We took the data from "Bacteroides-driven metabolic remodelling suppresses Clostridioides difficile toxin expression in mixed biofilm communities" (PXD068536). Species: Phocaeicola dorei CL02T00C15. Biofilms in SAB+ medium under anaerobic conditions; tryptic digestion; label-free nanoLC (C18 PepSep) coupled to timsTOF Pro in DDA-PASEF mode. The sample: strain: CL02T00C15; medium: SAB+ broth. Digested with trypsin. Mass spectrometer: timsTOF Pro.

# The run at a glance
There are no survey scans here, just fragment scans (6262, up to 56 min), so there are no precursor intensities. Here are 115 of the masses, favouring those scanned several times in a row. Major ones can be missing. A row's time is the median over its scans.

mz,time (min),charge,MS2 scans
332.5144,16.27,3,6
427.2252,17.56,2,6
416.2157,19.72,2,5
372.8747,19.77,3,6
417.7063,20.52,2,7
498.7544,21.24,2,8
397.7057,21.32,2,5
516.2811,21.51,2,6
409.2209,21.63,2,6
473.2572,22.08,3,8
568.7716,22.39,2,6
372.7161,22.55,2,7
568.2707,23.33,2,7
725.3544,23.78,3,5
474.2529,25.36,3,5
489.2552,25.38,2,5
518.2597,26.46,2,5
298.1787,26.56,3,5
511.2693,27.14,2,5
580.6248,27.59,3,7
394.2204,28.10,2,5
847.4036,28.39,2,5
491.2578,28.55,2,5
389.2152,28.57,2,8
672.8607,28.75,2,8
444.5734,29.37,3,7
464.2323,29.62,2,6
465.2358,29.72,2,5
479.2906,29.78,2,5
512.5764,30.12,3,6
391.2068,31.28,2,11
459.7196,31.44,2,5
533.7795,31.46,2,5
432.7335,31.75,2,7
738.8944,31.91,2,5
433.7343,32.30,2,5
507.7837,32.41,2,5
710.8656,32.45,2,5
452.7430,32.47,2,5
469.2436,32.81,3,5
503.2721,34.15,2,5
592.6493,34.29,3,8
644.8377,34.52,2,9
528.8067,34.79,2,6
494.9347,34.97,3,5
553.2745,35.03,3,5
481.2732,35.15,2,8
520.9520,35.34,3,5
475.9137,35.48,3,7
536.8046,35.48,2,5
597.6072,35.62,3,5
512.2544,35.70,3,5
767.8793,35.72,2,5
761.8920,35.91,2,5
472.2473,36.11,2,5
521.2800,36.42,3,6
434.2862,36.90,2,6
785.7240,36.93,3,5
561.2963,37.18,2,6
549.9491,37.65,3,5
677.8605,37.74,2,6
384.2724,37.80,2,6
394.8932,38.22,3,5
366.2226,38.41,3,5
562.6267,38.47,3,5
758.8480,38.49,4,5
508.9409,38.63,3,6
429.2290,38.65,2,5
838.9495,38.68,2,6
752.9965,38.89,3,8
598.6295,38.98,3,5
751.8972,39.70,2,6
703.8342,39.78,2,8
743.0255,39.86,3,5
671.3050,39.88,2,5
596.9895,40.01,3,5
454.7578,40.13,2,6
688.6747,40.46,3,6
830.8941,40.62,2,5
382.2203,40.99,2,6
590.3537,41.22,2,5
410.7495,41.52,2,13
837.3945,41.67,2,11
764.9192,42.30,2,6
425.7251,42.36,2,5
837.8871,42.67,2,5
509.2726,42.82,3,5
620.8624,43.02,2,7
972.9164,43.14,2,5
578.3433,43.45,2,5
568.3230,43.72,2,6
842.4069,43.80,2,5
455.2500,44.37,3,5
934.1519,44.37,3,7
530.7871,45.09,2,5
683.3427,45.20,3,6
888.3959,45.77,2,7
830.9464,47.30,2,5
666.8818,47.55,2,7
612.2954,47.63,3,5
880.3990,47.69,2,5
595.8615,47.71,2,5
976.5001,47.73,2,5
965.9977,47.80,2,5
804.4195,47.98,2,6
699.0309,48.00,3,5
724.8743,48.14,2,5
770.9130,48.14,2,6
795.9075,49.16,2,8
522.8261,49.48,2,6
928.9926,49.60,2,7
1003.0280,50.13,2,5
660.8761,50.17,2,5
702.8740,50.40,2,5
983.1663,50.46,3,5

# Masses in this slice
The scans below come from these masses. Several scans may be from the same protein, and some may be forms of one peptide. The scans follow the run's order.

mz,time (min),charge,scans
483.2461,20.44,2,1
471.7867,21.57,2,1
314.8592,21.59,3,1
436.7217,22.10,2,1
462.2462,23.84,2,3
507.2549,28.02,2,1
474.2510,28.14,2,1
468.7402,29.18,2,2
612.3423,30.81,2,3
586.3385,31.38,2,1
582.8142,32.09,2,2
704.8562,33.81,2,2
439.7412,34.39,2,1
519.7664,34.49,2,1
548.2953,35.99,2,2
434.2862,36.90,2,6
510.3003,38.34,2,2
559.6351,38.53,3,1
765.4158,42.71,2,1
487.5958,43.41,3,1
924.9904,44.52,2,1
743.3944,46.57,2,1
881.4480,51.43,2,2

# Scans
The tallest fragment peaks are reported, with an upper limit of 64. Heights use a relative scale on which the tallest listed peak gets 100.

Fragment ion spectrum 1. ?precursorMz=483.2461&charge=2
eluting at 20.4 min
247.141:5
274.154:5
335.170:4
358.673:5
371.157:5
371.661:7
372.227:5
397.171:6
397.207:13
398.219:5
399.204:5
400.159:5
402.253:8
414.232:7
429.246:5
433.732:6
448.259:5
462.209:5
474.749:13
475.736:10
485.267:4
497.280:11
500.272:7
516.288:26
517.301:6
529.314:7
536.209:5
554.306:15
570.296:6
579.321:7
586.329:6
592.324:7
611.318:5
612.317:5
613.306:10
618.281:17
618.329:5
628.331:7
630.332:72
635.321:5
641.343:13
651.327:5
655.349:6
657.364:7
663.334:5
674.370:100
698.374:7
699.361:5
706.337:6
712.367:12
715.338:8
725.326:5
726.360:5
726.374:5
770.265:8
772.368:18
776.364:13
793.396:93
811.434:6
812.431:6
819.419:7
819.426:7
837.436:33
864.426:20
Peptide candidates:
1) TAYNNNIR [98%]
Peak annotations: y6 (793.396) | y5 (630.332) | y4 (516.288) | y7 (864.426) | y6(2+) (397.207) | y6-17 (776.364) | y5-17 (613.306) | y3 (402.253)
Further peaks fit a co-eluting peptide: KYPESTLK (2+), giving y6 (674.370) | b6 (706.337) | b7 (819.426) | y7 (837.436)

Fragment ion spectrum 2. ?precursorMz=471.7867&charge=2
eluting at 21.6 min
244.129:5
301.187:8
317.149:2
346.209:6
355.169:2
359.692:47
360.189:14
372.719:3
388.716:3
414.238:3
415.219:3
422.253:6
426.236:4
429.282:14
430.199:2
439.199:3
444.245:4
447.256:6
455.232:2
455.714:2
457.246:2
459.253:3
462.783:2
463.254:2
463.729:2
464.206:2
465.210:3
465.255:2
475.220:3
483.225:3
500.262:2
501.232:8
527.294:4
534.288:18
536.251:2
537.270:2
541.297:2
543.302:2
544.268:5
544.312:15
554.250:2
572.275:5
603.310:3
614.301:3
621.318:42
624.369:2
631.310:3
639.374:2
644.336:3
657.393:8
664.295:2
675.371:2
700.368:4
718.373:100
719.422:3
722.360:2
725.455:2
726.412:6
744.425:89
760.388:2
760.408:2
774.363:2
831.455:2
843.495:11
Peptide candidates:
1) VVSLDKPGK [99%]
Peak annotations: y7 (744.425) | y5 (544.312) | y4 (429.282) | y8 (843.495) | y3 (301.187) | y6 (657.393) | y7-18 (726.412) | y8(2+) (422.253) | internal-SLDK (444.245) | y7(2+) (372.719) | internal-VSLD (415.219) | precursor-18(2+) (462.783) | b6-18 (624.369)

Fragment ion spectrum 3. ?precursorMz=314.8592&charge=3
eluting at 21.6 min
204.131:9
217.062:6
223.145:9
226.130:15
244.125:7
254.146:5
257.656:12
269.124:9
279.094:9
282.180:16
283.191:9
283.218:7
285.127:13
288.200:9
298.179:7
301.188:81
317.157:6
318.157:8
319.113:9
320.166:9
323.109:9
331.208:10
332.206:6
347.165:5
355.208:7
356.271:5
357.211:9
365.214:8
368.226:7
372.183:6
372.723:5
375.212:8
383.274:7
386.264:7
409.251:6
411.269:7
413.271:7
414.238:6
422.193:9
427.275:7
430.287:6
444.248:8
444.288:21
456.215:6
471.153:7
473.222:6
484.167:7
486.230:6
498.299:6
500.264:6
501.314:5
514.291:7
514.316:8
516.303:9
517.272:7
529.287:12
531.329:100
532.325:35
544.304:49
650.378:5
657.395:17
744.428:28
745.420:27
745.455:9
Same neutral mass as scan 2, at another charge and at about the same time. The peaks in common include that scan's y3, y5, y6, y7 and y7(2+).
Peptide candidates:
1) VVSLDKPGK [99%]
Peak annotations: y3 (301.188) | y5 (544.304) | y7 (744.428) | y6 (657.395) | y2 (204.131) | internal-SLDK (444.248) | b5 (514.291) | y4-18 (411.269) | y7(2+) (372.723)

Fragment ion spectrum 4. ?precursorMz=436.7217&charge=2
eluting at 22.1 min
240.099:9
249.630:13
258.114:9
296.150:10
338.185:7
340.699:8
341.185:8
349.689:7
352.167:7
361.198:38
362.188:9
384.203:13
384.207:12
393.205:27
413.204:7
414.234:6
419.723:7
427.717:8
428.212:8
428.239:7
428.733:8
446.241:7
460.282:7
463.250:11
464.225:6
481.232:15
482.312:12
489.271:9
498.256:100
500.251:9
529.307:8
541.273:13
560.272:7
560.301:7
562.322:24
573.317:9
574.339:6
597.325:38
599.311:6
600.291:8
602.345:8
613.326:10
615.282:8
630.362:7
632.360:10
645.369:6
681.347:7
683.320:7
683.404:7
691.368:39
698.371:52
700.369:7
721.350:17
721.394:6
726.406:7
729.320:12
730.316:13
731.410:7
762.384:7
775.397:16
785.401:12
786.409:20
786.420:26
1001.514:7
Peptide candidates:
1) SSTVHWR [99%]
Peak annotations: y3 (498.256) | y5 (698.371) | y4 (597.325) | y2 (361.198) | y6(2+) (393.205) | y3-17 (481.232) | y6-18(2+) (384.203) | y6 (785.401) | precursor-17(2+) (428.212) | precursor-18(2+) (427.717) | y5(2+) (349.689) | y5-17 (681.347)

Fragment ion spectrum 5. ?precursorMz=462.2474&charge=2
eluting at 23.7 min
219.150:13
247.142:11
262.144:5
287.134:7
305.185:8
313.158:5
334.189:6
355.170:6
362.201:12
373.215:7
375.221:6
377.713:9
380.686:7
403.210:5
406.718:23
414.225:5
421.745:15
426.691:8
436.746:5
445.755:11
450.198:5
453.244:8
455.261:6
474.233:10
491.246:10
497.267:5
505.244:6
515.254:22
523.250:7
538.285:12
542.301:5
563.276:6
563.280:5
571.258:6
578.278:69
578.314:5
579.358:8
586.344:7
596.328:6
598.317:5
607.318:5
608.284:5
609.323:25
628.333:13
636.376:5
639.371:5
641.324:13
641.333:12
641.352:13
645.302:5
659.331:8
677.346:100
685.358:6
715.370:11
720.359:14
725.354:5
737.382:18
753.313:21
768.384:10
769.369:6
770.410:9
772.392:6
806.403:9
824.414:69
Peptide candidates:
1) VFVSEGTGK [99%]
Peak annotations: y7 (677.346) | y6 (578.278) | y8 (824.414) | b7 (720.359) | a2 (219.150) | y4 (362.201) | b2 (247.142) | y5 (491.246) | y8-18 (806.403) | y3 (305.185) | precursor-18(2+) (453.244) | y7-18 (659.331)
Further peaks fit a co-eluting peptide: VSQAYLDK (2+), giving y3 (375.221) | y4 (538.285) | y5 (609.323) | y6 (737.382)

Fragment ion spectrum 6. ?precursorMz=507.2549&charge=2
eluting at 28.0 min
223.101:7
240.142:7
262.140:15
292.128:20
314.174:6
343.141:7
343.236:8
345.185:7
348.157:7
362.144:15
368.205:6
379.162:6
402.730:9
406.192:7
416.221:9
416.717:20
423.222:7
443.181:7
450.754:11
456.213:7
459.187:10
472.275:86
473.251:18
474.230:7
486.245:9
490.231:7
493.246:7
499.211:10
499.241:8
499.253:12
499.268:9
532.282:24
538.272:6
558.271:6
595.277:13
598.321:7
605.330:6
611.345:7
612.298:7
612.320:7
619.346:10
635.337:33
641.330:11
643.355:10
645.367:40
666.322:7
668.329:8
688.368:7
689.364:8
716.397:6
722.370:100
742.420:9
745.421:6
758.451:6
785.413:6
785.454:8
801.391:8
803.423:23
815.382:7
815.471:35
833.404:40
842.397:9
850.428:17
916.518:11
Peptide candidates:
1) YQSYPLDK [99%]
Peak annotations: y6 (722.370) | y4 (472.275) | y7-17 (833.404) | y5 (635.337) | y7-18(2+) (416.717) | b2 (292.128) | y7 (850.428) | y2 (262.140) | internal-SYP (348.157) | b3 (379.162)

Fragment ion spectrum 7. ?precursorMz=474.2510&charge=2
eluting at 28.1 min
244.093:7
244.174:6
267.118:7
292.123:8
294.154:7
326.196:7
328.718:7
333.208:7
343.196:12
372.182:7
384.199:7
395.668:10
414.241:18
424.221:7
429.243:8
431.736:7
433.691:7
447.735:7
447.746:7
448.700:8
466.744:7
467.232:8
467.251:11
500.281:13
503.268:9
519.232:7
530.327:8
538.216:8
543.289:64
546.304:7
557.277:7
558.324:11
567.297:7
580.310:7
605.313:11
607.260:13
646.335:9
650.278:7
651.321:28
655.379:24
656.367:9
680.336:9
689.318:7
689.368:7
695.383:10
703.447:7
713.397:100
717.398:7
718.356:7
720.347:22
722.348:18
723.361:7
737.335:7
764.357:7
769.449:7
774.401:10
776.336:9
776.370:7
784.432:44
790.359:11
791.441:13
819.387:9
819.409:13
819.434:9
Peptide candidates:
1) YAGIEAPAR [99%]
Peak annotations: y7 (713.397) | y5 (543.289) | y8 (784.432) | y4 (414.241) | y7-18 (695.383) | y6 (656.367) | y8-17(2+) (384.199)

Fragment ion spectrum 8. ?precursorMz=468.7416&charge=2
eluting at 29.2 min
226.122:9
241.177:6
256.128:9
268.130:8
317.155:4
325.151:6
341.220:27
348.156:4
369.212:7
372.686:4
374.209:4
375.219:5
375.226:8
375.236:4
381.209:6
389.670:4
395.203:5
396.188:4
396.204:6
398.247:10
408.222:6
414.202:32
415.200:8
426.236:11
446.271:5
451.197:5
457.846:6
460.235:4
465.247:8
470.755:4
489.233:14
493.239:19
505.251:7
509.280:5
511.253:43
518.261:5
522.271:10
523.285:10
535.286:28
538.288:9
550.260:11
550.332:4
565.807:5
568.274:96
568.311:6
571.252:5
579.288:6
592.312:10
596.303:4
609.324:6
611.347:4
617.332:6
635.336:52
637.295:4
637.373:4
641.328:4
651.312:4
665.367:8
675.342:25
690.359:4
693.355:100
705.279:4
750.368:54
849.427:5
Peptide candidates:
1) SVDPYLDK [90%]
Peak annotations: y6 (750.368) | y5 (635.336) | b6 (675.342) | y4 (538.288) | y3 (375.226) | y5-18 (617.332) | y7 (849.427)

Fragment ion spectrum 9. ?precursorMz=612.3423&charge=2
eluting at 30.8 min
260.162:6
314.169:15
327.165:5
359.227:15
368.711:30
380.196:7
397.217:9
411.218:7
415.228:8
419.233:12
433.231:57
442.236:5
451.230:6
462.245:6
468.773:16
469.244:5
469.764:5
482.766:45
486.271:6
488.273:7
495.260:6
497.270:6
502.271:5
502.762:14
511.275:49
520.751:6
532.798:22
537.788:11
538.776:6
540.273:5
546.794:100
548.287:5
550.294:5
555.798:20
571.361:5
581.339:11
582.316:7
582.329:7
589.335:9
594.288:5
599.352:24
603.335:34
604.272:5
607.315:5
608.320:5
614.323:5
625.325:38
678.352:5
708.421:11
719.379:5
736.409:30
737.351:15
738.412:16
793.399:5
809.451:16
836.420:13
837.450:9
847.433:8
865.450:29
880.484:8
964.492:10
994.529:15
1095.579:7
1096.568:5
Peptide candidates:
1) KTNAALHEVGAL [99%]
Peak annotations: b11(2+) (546.794) | b8(2+) (433.231) | b10(2+) (511.275) | b9(2+) (482.766) | y6 (625.325) | precursor-18(2+) (603.335) | b7(2+) (368.711) | b7 (736.409) | b8 (865.450) | b6 (599.352) | y7 (738.412) | y8 (809.451) | y10 (994.529) | y4 (359.227) | b10-17(2+) (502.762) | b11-18(2+) (537.788) | b6-18 (581.339) | b4-18 (397.217) | y9 (880.484) | b8-18 (847.433) | b4 (415.228) | y5 (488.273) | b6-17 (582.329) | internal-LHE (380.196) | y11 (1095.579) | internal-ALHE (451.230) | y3 (260.162) | b5 (486.271) | y11(2+) (548.287) | b3-17 (327.165) | b5-17 (469.244) | b7-17 (719.379) | b10-18(2+) (502.271) | y6-18 (607.315)

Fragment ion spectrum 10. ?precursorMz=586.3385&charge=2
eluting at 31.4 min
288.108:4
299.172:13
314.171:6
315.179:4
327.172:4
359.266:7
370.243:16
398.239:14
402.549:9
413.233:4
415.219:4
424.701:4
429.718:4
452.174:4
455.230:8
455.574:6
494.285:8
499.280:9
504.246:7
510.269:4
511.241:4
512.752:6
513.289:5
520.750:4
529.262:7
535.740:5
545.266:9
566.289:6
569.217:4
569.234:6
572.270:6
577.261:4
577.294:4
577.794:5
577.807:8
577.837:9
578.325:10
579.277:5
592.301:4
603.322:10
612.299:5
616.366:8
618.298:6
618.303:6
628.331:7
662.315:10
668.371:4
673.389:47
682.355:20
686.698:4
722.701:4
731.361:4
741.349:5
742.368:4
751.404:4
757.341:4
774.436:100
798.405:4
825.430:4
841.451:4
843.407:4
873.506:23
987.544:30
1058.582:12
Peptide candidates:
1) IANVTGEQIVK [99%]
Peak annotations: y7 (774.436) | y6 (673.389) | y9 (987.544) | y8 (873.506) | a4 (370.243) | b4 (398.239) | b3 (299.172) | y10 (1058.582) | b5 (499.280) | y9(2+) (494.285) | y5 (616.366) | y3 (359.266)

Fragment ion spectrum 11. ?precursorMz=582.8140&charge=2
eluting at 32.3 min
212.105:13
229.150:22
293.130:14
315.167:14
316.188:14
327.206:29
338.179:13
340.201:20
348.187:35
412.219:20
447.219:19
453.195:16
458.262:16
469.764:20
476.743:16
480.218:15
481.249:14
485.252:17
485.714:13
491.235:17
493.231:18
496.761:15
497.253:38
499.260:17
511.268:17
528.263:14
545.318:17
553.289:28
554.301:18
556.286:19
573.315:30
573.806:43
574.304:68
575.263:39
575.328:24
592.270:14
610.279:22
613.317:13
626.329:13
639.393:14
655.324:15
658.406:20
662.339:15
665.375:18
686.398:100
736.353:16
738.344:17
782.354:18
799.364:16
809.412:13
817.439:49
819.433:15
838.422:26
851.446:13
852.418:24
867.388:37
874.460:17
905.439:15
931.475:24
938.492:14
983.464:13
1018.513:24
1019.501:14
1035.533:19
Peptide candidates:
1) RPFTAIMGGSK [99%]
Peak annotations: b6 (686.398) | precursor-17(2+) (574.304) | b7 (817.439) | precursor-18(2+) (573.806) | y4 (348.187) | b5 (573.315) | b9 (931.475) | b10 (1018.513) | a6 (658.406) | b5-17 (556.286) | b8 (874.460) | b4-17 (485.252) | a5 (545.318)

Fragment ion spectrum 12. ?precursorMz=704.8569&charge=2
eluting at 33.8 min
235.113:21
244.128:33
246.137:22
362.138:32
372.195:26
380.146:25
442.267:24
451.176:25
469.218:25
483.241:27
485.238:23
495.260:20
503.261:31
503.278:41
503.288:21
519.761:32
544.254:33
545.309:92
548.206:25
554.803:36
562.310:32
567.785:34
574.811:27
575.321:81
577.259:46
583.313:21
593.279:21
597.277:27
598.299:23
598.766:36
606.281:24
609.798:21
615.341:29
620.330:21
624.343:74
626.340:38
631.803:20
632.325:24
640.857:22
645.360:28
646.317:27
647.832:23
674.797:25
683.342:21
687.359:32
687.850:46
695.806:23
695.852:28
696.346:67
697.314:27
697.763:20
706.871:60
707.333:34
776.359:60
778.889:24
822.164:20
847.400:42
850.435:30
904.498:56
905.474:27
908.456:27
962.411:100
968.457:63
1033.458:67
Peptide candidates:
1) VSVGDTFAETPASK [60%]
Peak annotations: precursor-17(2+) (696.346) | y5 (503.278) | y8 (850.435) | precursor-18(2+) (695.852) | y13-18(2+) (646.317) | y6 (632.325)

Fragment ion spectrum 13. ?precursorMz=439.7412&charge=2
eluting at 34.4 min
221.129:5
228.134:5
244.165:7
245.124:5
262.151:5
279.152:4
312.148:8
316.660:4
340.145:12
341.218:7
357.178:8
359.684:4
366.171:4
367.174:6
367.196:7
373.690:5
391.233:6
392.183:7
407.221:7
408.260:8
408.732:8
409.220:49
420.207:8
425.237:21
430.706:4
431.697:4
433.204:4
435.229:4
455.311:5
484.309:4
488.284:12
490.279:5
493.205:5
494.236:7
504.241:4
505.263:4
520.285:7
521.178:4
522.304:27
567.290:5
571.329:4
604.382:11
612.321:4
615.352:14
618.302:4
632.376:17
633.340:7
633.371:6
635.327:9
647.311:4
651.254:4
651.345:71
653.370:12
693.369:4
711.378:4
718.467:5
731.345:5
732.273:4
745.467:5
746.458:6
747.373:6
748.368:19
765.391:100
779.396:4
Peptide candidates:
1) INELFSR [99%]
Peak annotations: y6 (765.391) | y5 (651.345) | y3 (409.220) | y4 (522.304) | y6-17 (748.368) | b3 (357.178) | y5-18 (633.340) | y6-18 (747.373) | y2-17 (245.124) | y2 (262.151) | b2 (228.134)

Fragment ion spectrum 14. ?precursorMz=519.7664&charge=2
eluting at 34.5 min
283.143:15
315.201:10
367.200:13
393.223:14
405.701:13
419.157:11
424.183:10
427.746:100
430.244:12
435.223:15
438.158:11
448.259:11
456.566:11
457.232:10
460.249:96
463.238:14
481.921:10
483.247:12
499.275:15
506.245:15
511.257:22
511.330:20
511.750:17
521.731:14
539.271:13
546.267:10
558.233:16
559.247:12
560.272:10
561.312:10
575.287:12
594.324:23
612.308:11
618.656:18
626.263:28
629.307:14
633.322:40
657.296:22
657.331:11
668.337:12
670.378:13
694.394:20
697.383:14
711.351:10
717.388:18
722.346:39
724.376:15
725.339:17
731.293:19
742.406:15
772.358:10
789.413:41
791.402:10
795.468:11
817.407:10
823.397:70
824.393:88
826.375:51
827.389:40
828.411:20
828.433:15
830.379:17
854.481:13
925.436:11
Peptide candidates:
1) TITFDPTSR via the M+1 peak [99%]
Peak annotations: y4 (460.249) | y7 M+1 (824.393) | y7 (823.397) | y6 (722.346) | y5 (575.287) | b6-18 (657.331) | b5-18 (560.272)

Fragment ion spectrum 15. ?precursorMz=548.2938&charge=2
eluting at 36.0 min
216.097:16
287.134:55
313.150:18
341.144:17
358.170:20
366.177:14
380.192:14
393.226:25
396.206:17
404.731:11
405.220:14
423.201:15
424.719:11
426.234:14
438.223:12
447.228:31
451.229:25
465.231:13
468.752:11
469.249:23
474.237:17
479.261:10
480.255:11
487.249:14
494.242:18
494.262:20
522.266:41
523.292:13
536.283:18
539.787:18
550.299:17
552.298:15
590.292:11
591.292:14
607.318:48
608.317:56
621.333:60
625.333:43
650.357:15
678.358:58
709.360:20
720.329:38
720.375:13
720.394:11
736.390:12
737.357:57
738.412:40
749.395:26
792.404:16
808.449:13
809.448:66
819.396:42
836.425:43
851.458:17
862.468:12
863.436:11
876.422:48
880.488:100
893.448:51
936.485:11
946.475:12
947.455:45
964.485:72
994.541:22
Compared with scan 9, the neutral mass is about 128.10 Da lighter. Recurring here: scan 9's y6, y7, y8, y9 and y10. Moved by the same mass, divided by the ion's charge: that scan's b4 to 287.134 (b3 here), b5 to 358.170 (b4 here), b7 to 608.317 (b6 here), b8 to 737.357 (b7 here), b10(2+) to 447.228 (b9(2+) here).
Peptide candidates:
1) TNAALHEVGAL [99%]
Peak annotations: y9 (880.488) | b10 (964.485) | y8 (809.448) | b7 (737.357) | b6 (608.317) | b3 (287.134) | b9 (893.448) | b9-17 (876.422) | y6-18 (607.318) | b10-17 (947.455) | b8 (836.425) | y6 (625.333) | b8-17 (819.396) | y7 (738.412) | b7-17 (720.329) | b9(2+) (447.228) | internal-ALHE (451.229) | internal-AALH (393.226) | y10 (994.541) | a7 (709.360) | b4 (358.170) | precursor-17(2+) (539.787) | b10-17(2+) (474.237) | b4-17 (341.144) | b2 (216.097) | internal-HEVG (423.201) | internal-HEV (366.177) | internal-LHE (380.192) | b6-17 (591.292) | y9-18 (862.468) | b10-18 (946.475) | b9-18(2+) (438.223) | y7-18 (720.394) | a10 (936.485) | internal-LHEV (479.261)

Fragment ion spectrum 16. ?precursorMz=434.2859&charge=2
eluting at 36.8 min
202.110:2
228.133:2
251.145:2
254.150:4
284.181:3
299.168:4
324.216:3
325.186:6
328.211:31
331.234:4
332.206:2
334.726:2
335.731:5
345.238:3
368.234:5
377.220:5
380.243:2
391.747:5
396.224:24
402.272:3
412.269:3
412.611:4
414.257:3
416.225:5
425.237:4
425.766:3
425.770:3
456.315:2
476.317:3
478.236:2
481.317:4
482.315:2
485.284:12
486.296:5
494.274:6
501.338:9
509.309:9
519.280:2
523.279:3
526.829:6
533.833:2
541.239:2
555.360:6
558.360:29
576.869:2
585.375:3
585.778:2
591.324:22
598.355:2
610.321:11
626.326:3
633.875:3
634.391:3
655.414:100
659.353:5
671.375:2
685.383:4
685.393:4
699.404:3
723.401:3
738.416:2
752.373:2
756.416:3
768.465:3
Peptide candidates:
1) VLPGVAAIK [99%]
Peak annotations: y7 (655.414) | y7(2+) (328.211) | y6 (558.360) | internal-PGVAA (396.224) | y5 (501.338) | internal-PGVAAI (509.309) | internal-PGVA (325.186) | y3 (331.234) | internal-PGV (254.150) | precursor-17(2+) (425.770) | y4 (402.272) | internal-GVA (228.133)

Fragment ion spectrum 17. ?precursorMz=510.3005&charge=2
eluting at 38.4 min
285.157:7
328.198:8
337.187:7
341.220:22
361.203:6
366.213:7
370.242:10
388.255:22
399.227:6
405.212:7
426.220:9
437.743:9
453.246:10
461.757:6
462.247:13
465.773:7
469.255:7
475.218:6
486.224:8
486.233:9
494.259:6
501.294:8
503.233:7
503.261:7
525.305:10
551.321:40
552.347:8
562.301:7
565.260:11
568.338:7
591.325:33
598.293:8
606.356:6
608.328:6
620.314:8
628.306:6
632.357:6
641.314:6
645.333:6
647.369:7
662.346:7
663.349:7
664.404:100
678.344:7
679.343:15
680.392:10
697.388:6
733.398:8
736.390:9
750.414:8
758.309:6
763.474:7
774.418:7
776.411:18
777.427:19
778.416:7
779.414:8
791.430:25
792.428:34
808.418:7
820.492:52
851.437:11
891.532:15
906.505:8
Peptide candidates:
1) AGAGVLYQLK [99%]
Peak annotations: y5 (664.404) | y7 (820.492) | y4 (551.321) | internal-AGVL (341.220) | y3 (388.255) | y8 (891.532) | precursor-18(2+) (501.294) | y6 (763.474) | internal-LYQ (405.212) | internal-GAGV (285.157)

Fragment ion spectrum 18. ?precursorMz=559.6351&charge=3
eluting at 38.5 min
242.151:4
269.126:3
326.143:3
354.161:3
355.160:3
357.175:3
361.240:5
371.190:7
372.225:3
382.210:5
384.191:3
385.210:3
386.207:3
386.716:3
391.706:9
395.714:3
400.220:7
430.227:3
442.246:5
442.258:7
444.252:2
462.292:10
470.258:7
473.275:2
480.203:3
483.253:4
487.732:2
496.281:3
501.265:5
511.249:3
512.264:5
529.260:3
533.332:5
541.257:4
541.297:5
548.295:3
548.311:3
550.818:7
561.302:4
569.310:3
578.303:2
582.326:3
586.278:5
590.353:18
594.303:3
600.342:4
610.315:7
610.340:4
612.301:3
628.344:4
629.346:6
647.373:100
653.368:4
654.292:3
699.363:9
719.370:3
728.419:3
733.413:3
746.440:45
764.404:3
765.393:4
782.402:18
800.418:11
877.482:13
Peptide candidates:
1) LQEVASATMVGGATLTK [99%]
Peak annotations: y7 (647.373) | y8 (746.440) | y6 (590.353) | y16(2+) (782.402) | y9 (877.482) | b8 (800.418) | y4 (462.292) | b7 (699.363) | b4 (470.258) | b3 (371.190) | b6-18 (610.315) | y5 (533.332) | y3 (361.240) | b5 (541.297) | b2 (242.151) | internal-QEV (357.175) | y8-18 (728.419) | b3-17 (354.161)

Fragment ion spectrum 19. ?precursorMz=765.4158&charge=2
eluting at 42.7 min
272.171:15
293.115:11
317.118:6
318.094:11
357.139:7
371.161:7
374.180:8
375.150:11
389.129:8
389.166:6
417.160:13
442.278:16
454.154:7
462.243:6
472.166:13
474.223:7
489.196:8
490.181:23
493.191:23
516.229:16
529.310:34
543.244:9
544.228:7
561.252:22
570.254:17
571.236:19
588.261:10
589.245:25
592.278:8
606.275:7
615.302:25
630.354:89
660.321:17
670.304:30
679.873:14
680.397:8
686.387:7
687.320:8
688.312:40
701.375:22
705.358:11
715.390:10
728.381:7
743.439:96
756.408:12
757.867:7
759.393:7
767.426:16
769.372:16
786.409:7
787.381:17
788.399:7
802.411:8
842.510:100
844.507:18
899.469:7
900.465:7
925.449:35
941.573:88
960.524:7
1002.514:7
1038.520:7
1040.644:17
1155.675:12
Peptide candidates:
1) TAN[Deamidated]SDVVVITSGIPR [90%]
Peak annotations: y8 (842.510) | y7 (743.439) | y6 (630.354) | y9 (941.573) | b7 (688.312) | y5 (529.310) | b7-18 (670.304) | b6 (589.245) | b5 (490.181) | a6 (561.252) | b6-18 (571.236) | b8 (787.381) | a7 (660.321) | y10 (1040.644) | y4 (442.278) | b8-18 (769.372) | y2 (272.171) | b5-18 (472.166) | internal-N[Deamidated]SDV (417.160) | y11 (1155.675) | precursor-18(2+) (756.408) | b4 (375.150) | internal-N[Deamidated]SD (318.094) | internal-AN[Deamidated]SD (389.129) | b9 (900.465) | b4-18 (357.139)

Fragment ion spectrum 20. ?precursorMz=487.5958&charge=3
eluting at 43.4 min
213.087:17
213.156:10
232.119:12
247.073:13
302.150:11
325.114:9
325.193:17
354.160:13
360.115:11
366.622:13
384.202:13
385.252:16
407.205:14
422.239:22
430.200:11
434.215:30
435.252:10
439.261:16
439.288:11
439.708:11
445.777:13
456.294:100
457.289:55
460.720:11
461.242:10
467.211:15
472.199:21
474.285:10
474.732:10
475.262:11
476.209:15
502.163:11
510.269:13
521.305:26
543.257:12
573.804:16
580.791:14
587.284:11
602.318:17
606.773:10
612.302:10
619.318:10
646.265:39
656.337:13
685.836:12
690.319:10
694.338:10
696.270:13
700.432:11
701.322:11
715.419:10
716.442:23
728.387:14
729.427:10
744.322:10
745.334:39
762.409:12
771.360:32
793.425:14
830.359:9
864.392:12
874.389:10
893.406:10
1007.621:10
Peptide candidates:
1) KEGDDTVFIPALR [99%]
Peak annotations: y4 (456.294) | b7 (745.334) | b6 (646.265) | y6 (716.442) | y11(2+) (602.318) | y4-17 (439.261) | y10(2+) (573.804) | b10-17(2+) (543.257) | b4 (430.200) | b11(2+) (587.284) | b8-18 (874.389)

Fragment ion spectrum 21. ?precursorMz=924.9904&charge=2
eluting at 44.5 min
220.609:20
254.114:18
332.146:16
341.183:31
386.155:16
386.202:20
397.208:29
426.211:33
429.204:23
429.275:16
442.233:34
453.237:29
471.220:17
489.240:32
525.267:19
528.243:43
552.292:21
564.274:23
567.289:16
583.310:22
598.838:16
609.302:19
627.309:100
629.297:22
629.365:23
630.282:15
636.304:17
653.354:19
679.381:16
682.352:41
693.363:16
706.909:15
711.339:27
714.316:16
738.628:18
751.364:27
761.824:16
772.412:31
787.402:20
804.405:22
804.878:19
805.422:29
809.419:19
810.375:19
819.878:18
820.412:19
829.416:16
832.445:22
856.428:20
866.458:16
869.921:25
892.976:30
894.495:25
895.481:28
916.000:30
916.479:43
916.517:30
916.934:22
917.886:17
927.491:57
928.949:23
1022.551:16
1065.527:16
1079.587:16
Peptide candidates:
1) GQDLGGVSIQPTLSVSYK [90%]
Peak annotations: b7 (627.309) | b6 (528.243) | precursor-17(2+) (916.479) | y3 (397.208) | y8 (894.495) | y5 (583.310) | y16(2+) (832.445) | b7-18 (609.302) | b9-18 (809.419) | b5 (471.220) | y9 (1022.551)

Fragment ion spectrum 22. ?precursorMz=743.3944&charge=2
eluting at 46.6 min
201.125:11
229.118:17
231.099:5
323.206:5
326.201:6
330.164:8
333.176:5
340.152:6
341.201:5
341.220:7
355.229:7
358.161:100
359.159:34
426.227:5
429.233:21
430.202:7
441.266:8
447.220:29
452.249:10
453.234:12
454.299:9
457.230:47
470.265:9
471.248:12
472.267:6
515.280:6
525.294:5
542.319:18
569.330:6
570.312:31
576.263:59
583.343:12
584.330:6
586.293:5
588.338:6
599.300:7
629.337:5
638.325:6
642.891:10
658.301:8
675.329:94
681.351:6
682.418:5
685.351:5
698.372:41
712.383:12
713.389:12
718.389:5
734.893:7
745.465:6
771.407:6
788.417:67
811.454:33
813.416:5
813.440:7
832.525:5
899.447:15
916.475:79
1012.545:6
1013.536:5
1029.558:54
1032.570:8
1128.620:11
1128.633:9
Peptide candidates:
1) VEEVLQIVENDAK [99%]
Peak annotations: b3 (358.161) | y6 (675.329) | y8 (916.475) | y7 (788.417) | y5 (576.263) | y9 (1029.558) | b4 (457.230) | b6 (698.372) | b7 (811.454) | b5 (570.312) | y4 (447.220) | a4 (429.233) | a5 (542.319) | b2 (229.118) | y8-17 (899.447) | internal-EEVL (471.248) | a2 (201.125) | y10 (1128.620) | internal-EVLQ (470.265) | y6-17 (658.301) | a3 (330.164) | internal-VLQ (341.220) | b6-17 (681.351) | y9(2+) (515.280) | b3-18 (340.152) | y12-17(2+) (685.351) | y11(2+) (629.337) | y3 (333.176)

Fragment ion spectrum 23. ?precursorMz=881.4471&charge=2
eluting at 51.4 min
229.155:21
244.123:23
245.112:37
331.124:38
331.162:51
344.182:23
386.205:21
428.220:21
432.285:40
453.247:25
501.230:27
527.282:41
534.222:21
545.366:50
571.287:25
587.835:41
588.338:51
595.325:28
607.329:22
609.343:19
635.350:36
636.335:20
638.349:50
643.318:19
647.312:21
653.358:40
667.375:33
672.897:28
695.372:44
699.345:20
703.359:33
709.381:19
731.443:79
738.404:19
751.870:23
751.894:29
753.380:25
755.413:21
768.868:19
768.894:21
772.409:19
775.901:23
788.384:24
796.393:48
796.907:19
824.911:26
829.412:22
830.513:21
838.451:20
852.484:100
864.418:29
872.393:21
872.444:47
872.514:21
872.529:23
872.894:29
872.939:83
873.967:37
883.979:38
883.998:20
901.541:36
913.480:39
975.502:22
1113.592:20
Peptide candidates:
1) IGSQDMNDAVWLTLAK [99%]
Peak annotations: precursor-17(2+) (872.939) | y6 (731.443) | y5 (545.366) | y14(2+) (796.393) | precursor-18(2+) (872.444) | y4 (432.285) | internal-SQD (331.124) | y8 (901.541) | b5 (501.230) | y15(2+) (824.911) | y7 (830.513) | b4 (386.205) | y10-17 (1113.592)

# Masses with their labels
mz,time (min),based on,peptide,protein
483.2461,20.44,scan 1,TAYNNNIR,Choloylglycine hydrolase (A0A076IM21)
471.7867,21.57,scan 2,VVSLDKPGK,Choloylglycine hydrolase (A0A076IM21)
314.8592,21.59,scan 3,VVSLDKPGK,Choloylglycine hydrolase (A0A076IM21)
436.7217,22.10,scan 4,SSTVHWR,Choloylglycine hydrolase (A0A076IM21)
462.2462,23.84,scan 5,VFVSEGTGK,rpsI
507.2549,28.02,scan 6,YQSYPLDK,Choloylglycine hydrolase (A0A076IM21)
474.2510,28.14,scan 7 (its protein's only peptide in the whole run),YAGIEAPAR,Family 20 glycosylhydrolase (A0A858XT91) (rests on one peptide)
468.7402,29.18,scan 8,SVDPYLDK,TonB family protein (A0A5C6L939)
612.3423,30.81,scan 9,KTNAALHEVGAL,mdh
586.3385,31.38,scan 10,IANVTGEQIVK,ansB
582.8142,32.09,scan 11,RPFTAIMGGSK,pgk
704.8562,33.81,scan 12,VSVGDTFAETPASK (uncertain),"Lipoprotein (A0A5C6KXU9), if the peptide is right"
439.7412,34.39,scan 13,INELFSR,ansB
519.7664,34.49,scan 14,TITFDPTSR via the M+1 peak,ATP-binding protein (A0A6L3IKD4)
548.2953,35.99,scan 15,TNAALHEVGAL,mdh
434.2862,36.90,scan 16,VLPGVAAIK,pgk
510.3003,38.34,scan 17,AGAGVLYQLK,PorT family protein (A0A5C6L5S3)
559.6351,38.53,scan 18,LQEVASATMVGGATLTK,mdh
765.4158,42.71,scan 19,TAN[Deamidated]SDVVVITSGIPR,mdh
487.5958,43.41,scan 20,KEGDDTVFIPALR,ATP-binding protein (A0A6L3IKD4)
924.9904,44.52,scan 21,GQDLGGVSIQPTLSVSYK,Uncharacterized protein (A0A5C6KN08)
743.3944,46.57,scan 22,VEEVLQIVENDAK,TonB family protein (A0A5C6L939)
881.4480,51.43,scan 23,IGSQDMNDAVWLTLAK,ansB

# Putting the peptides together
- Scans 1, 2, 3, 4 and 6: 4 peptides of Choloylglycine hydrolase (CE91St7_30080, A0A076IM21). These scans cover residues 153-168, 319-326 and 340-347 of its 359 residues.
- Scans 8 and 22: 2 peptides of TonB family protein (FSA04_08155, A0A5C6L939). These scans cover residues 78-90 and 185-192 of its 227 residues.
- Scans 9, 15, 18 and 19: 4 peptides of Malate dehydrogenase (mdh, A0A076IW52). These scans cover residues 69-83, 204-220 and 302-313 of its 313 residues.
- Scans 10, 13 and 23: 3 peptides of L-asparaginase 2 (ansB, A0A5C6LLM2). These scans cover residues 69-95 and 97-103 of its 352 residues.
- Scans 11 and 16: 2 peptides of Phosphoglycerate kinase (pgk, A0A076J553). These scans cover residues 208-218 and 407-415 of its 417 residues.
- Scans 14 and 20: 2 peptides of ATP-binding protein (F2Z07_23755, A0A6L3IKD4). These scans cover residues 141-153 and 182-190 of its 310 residues.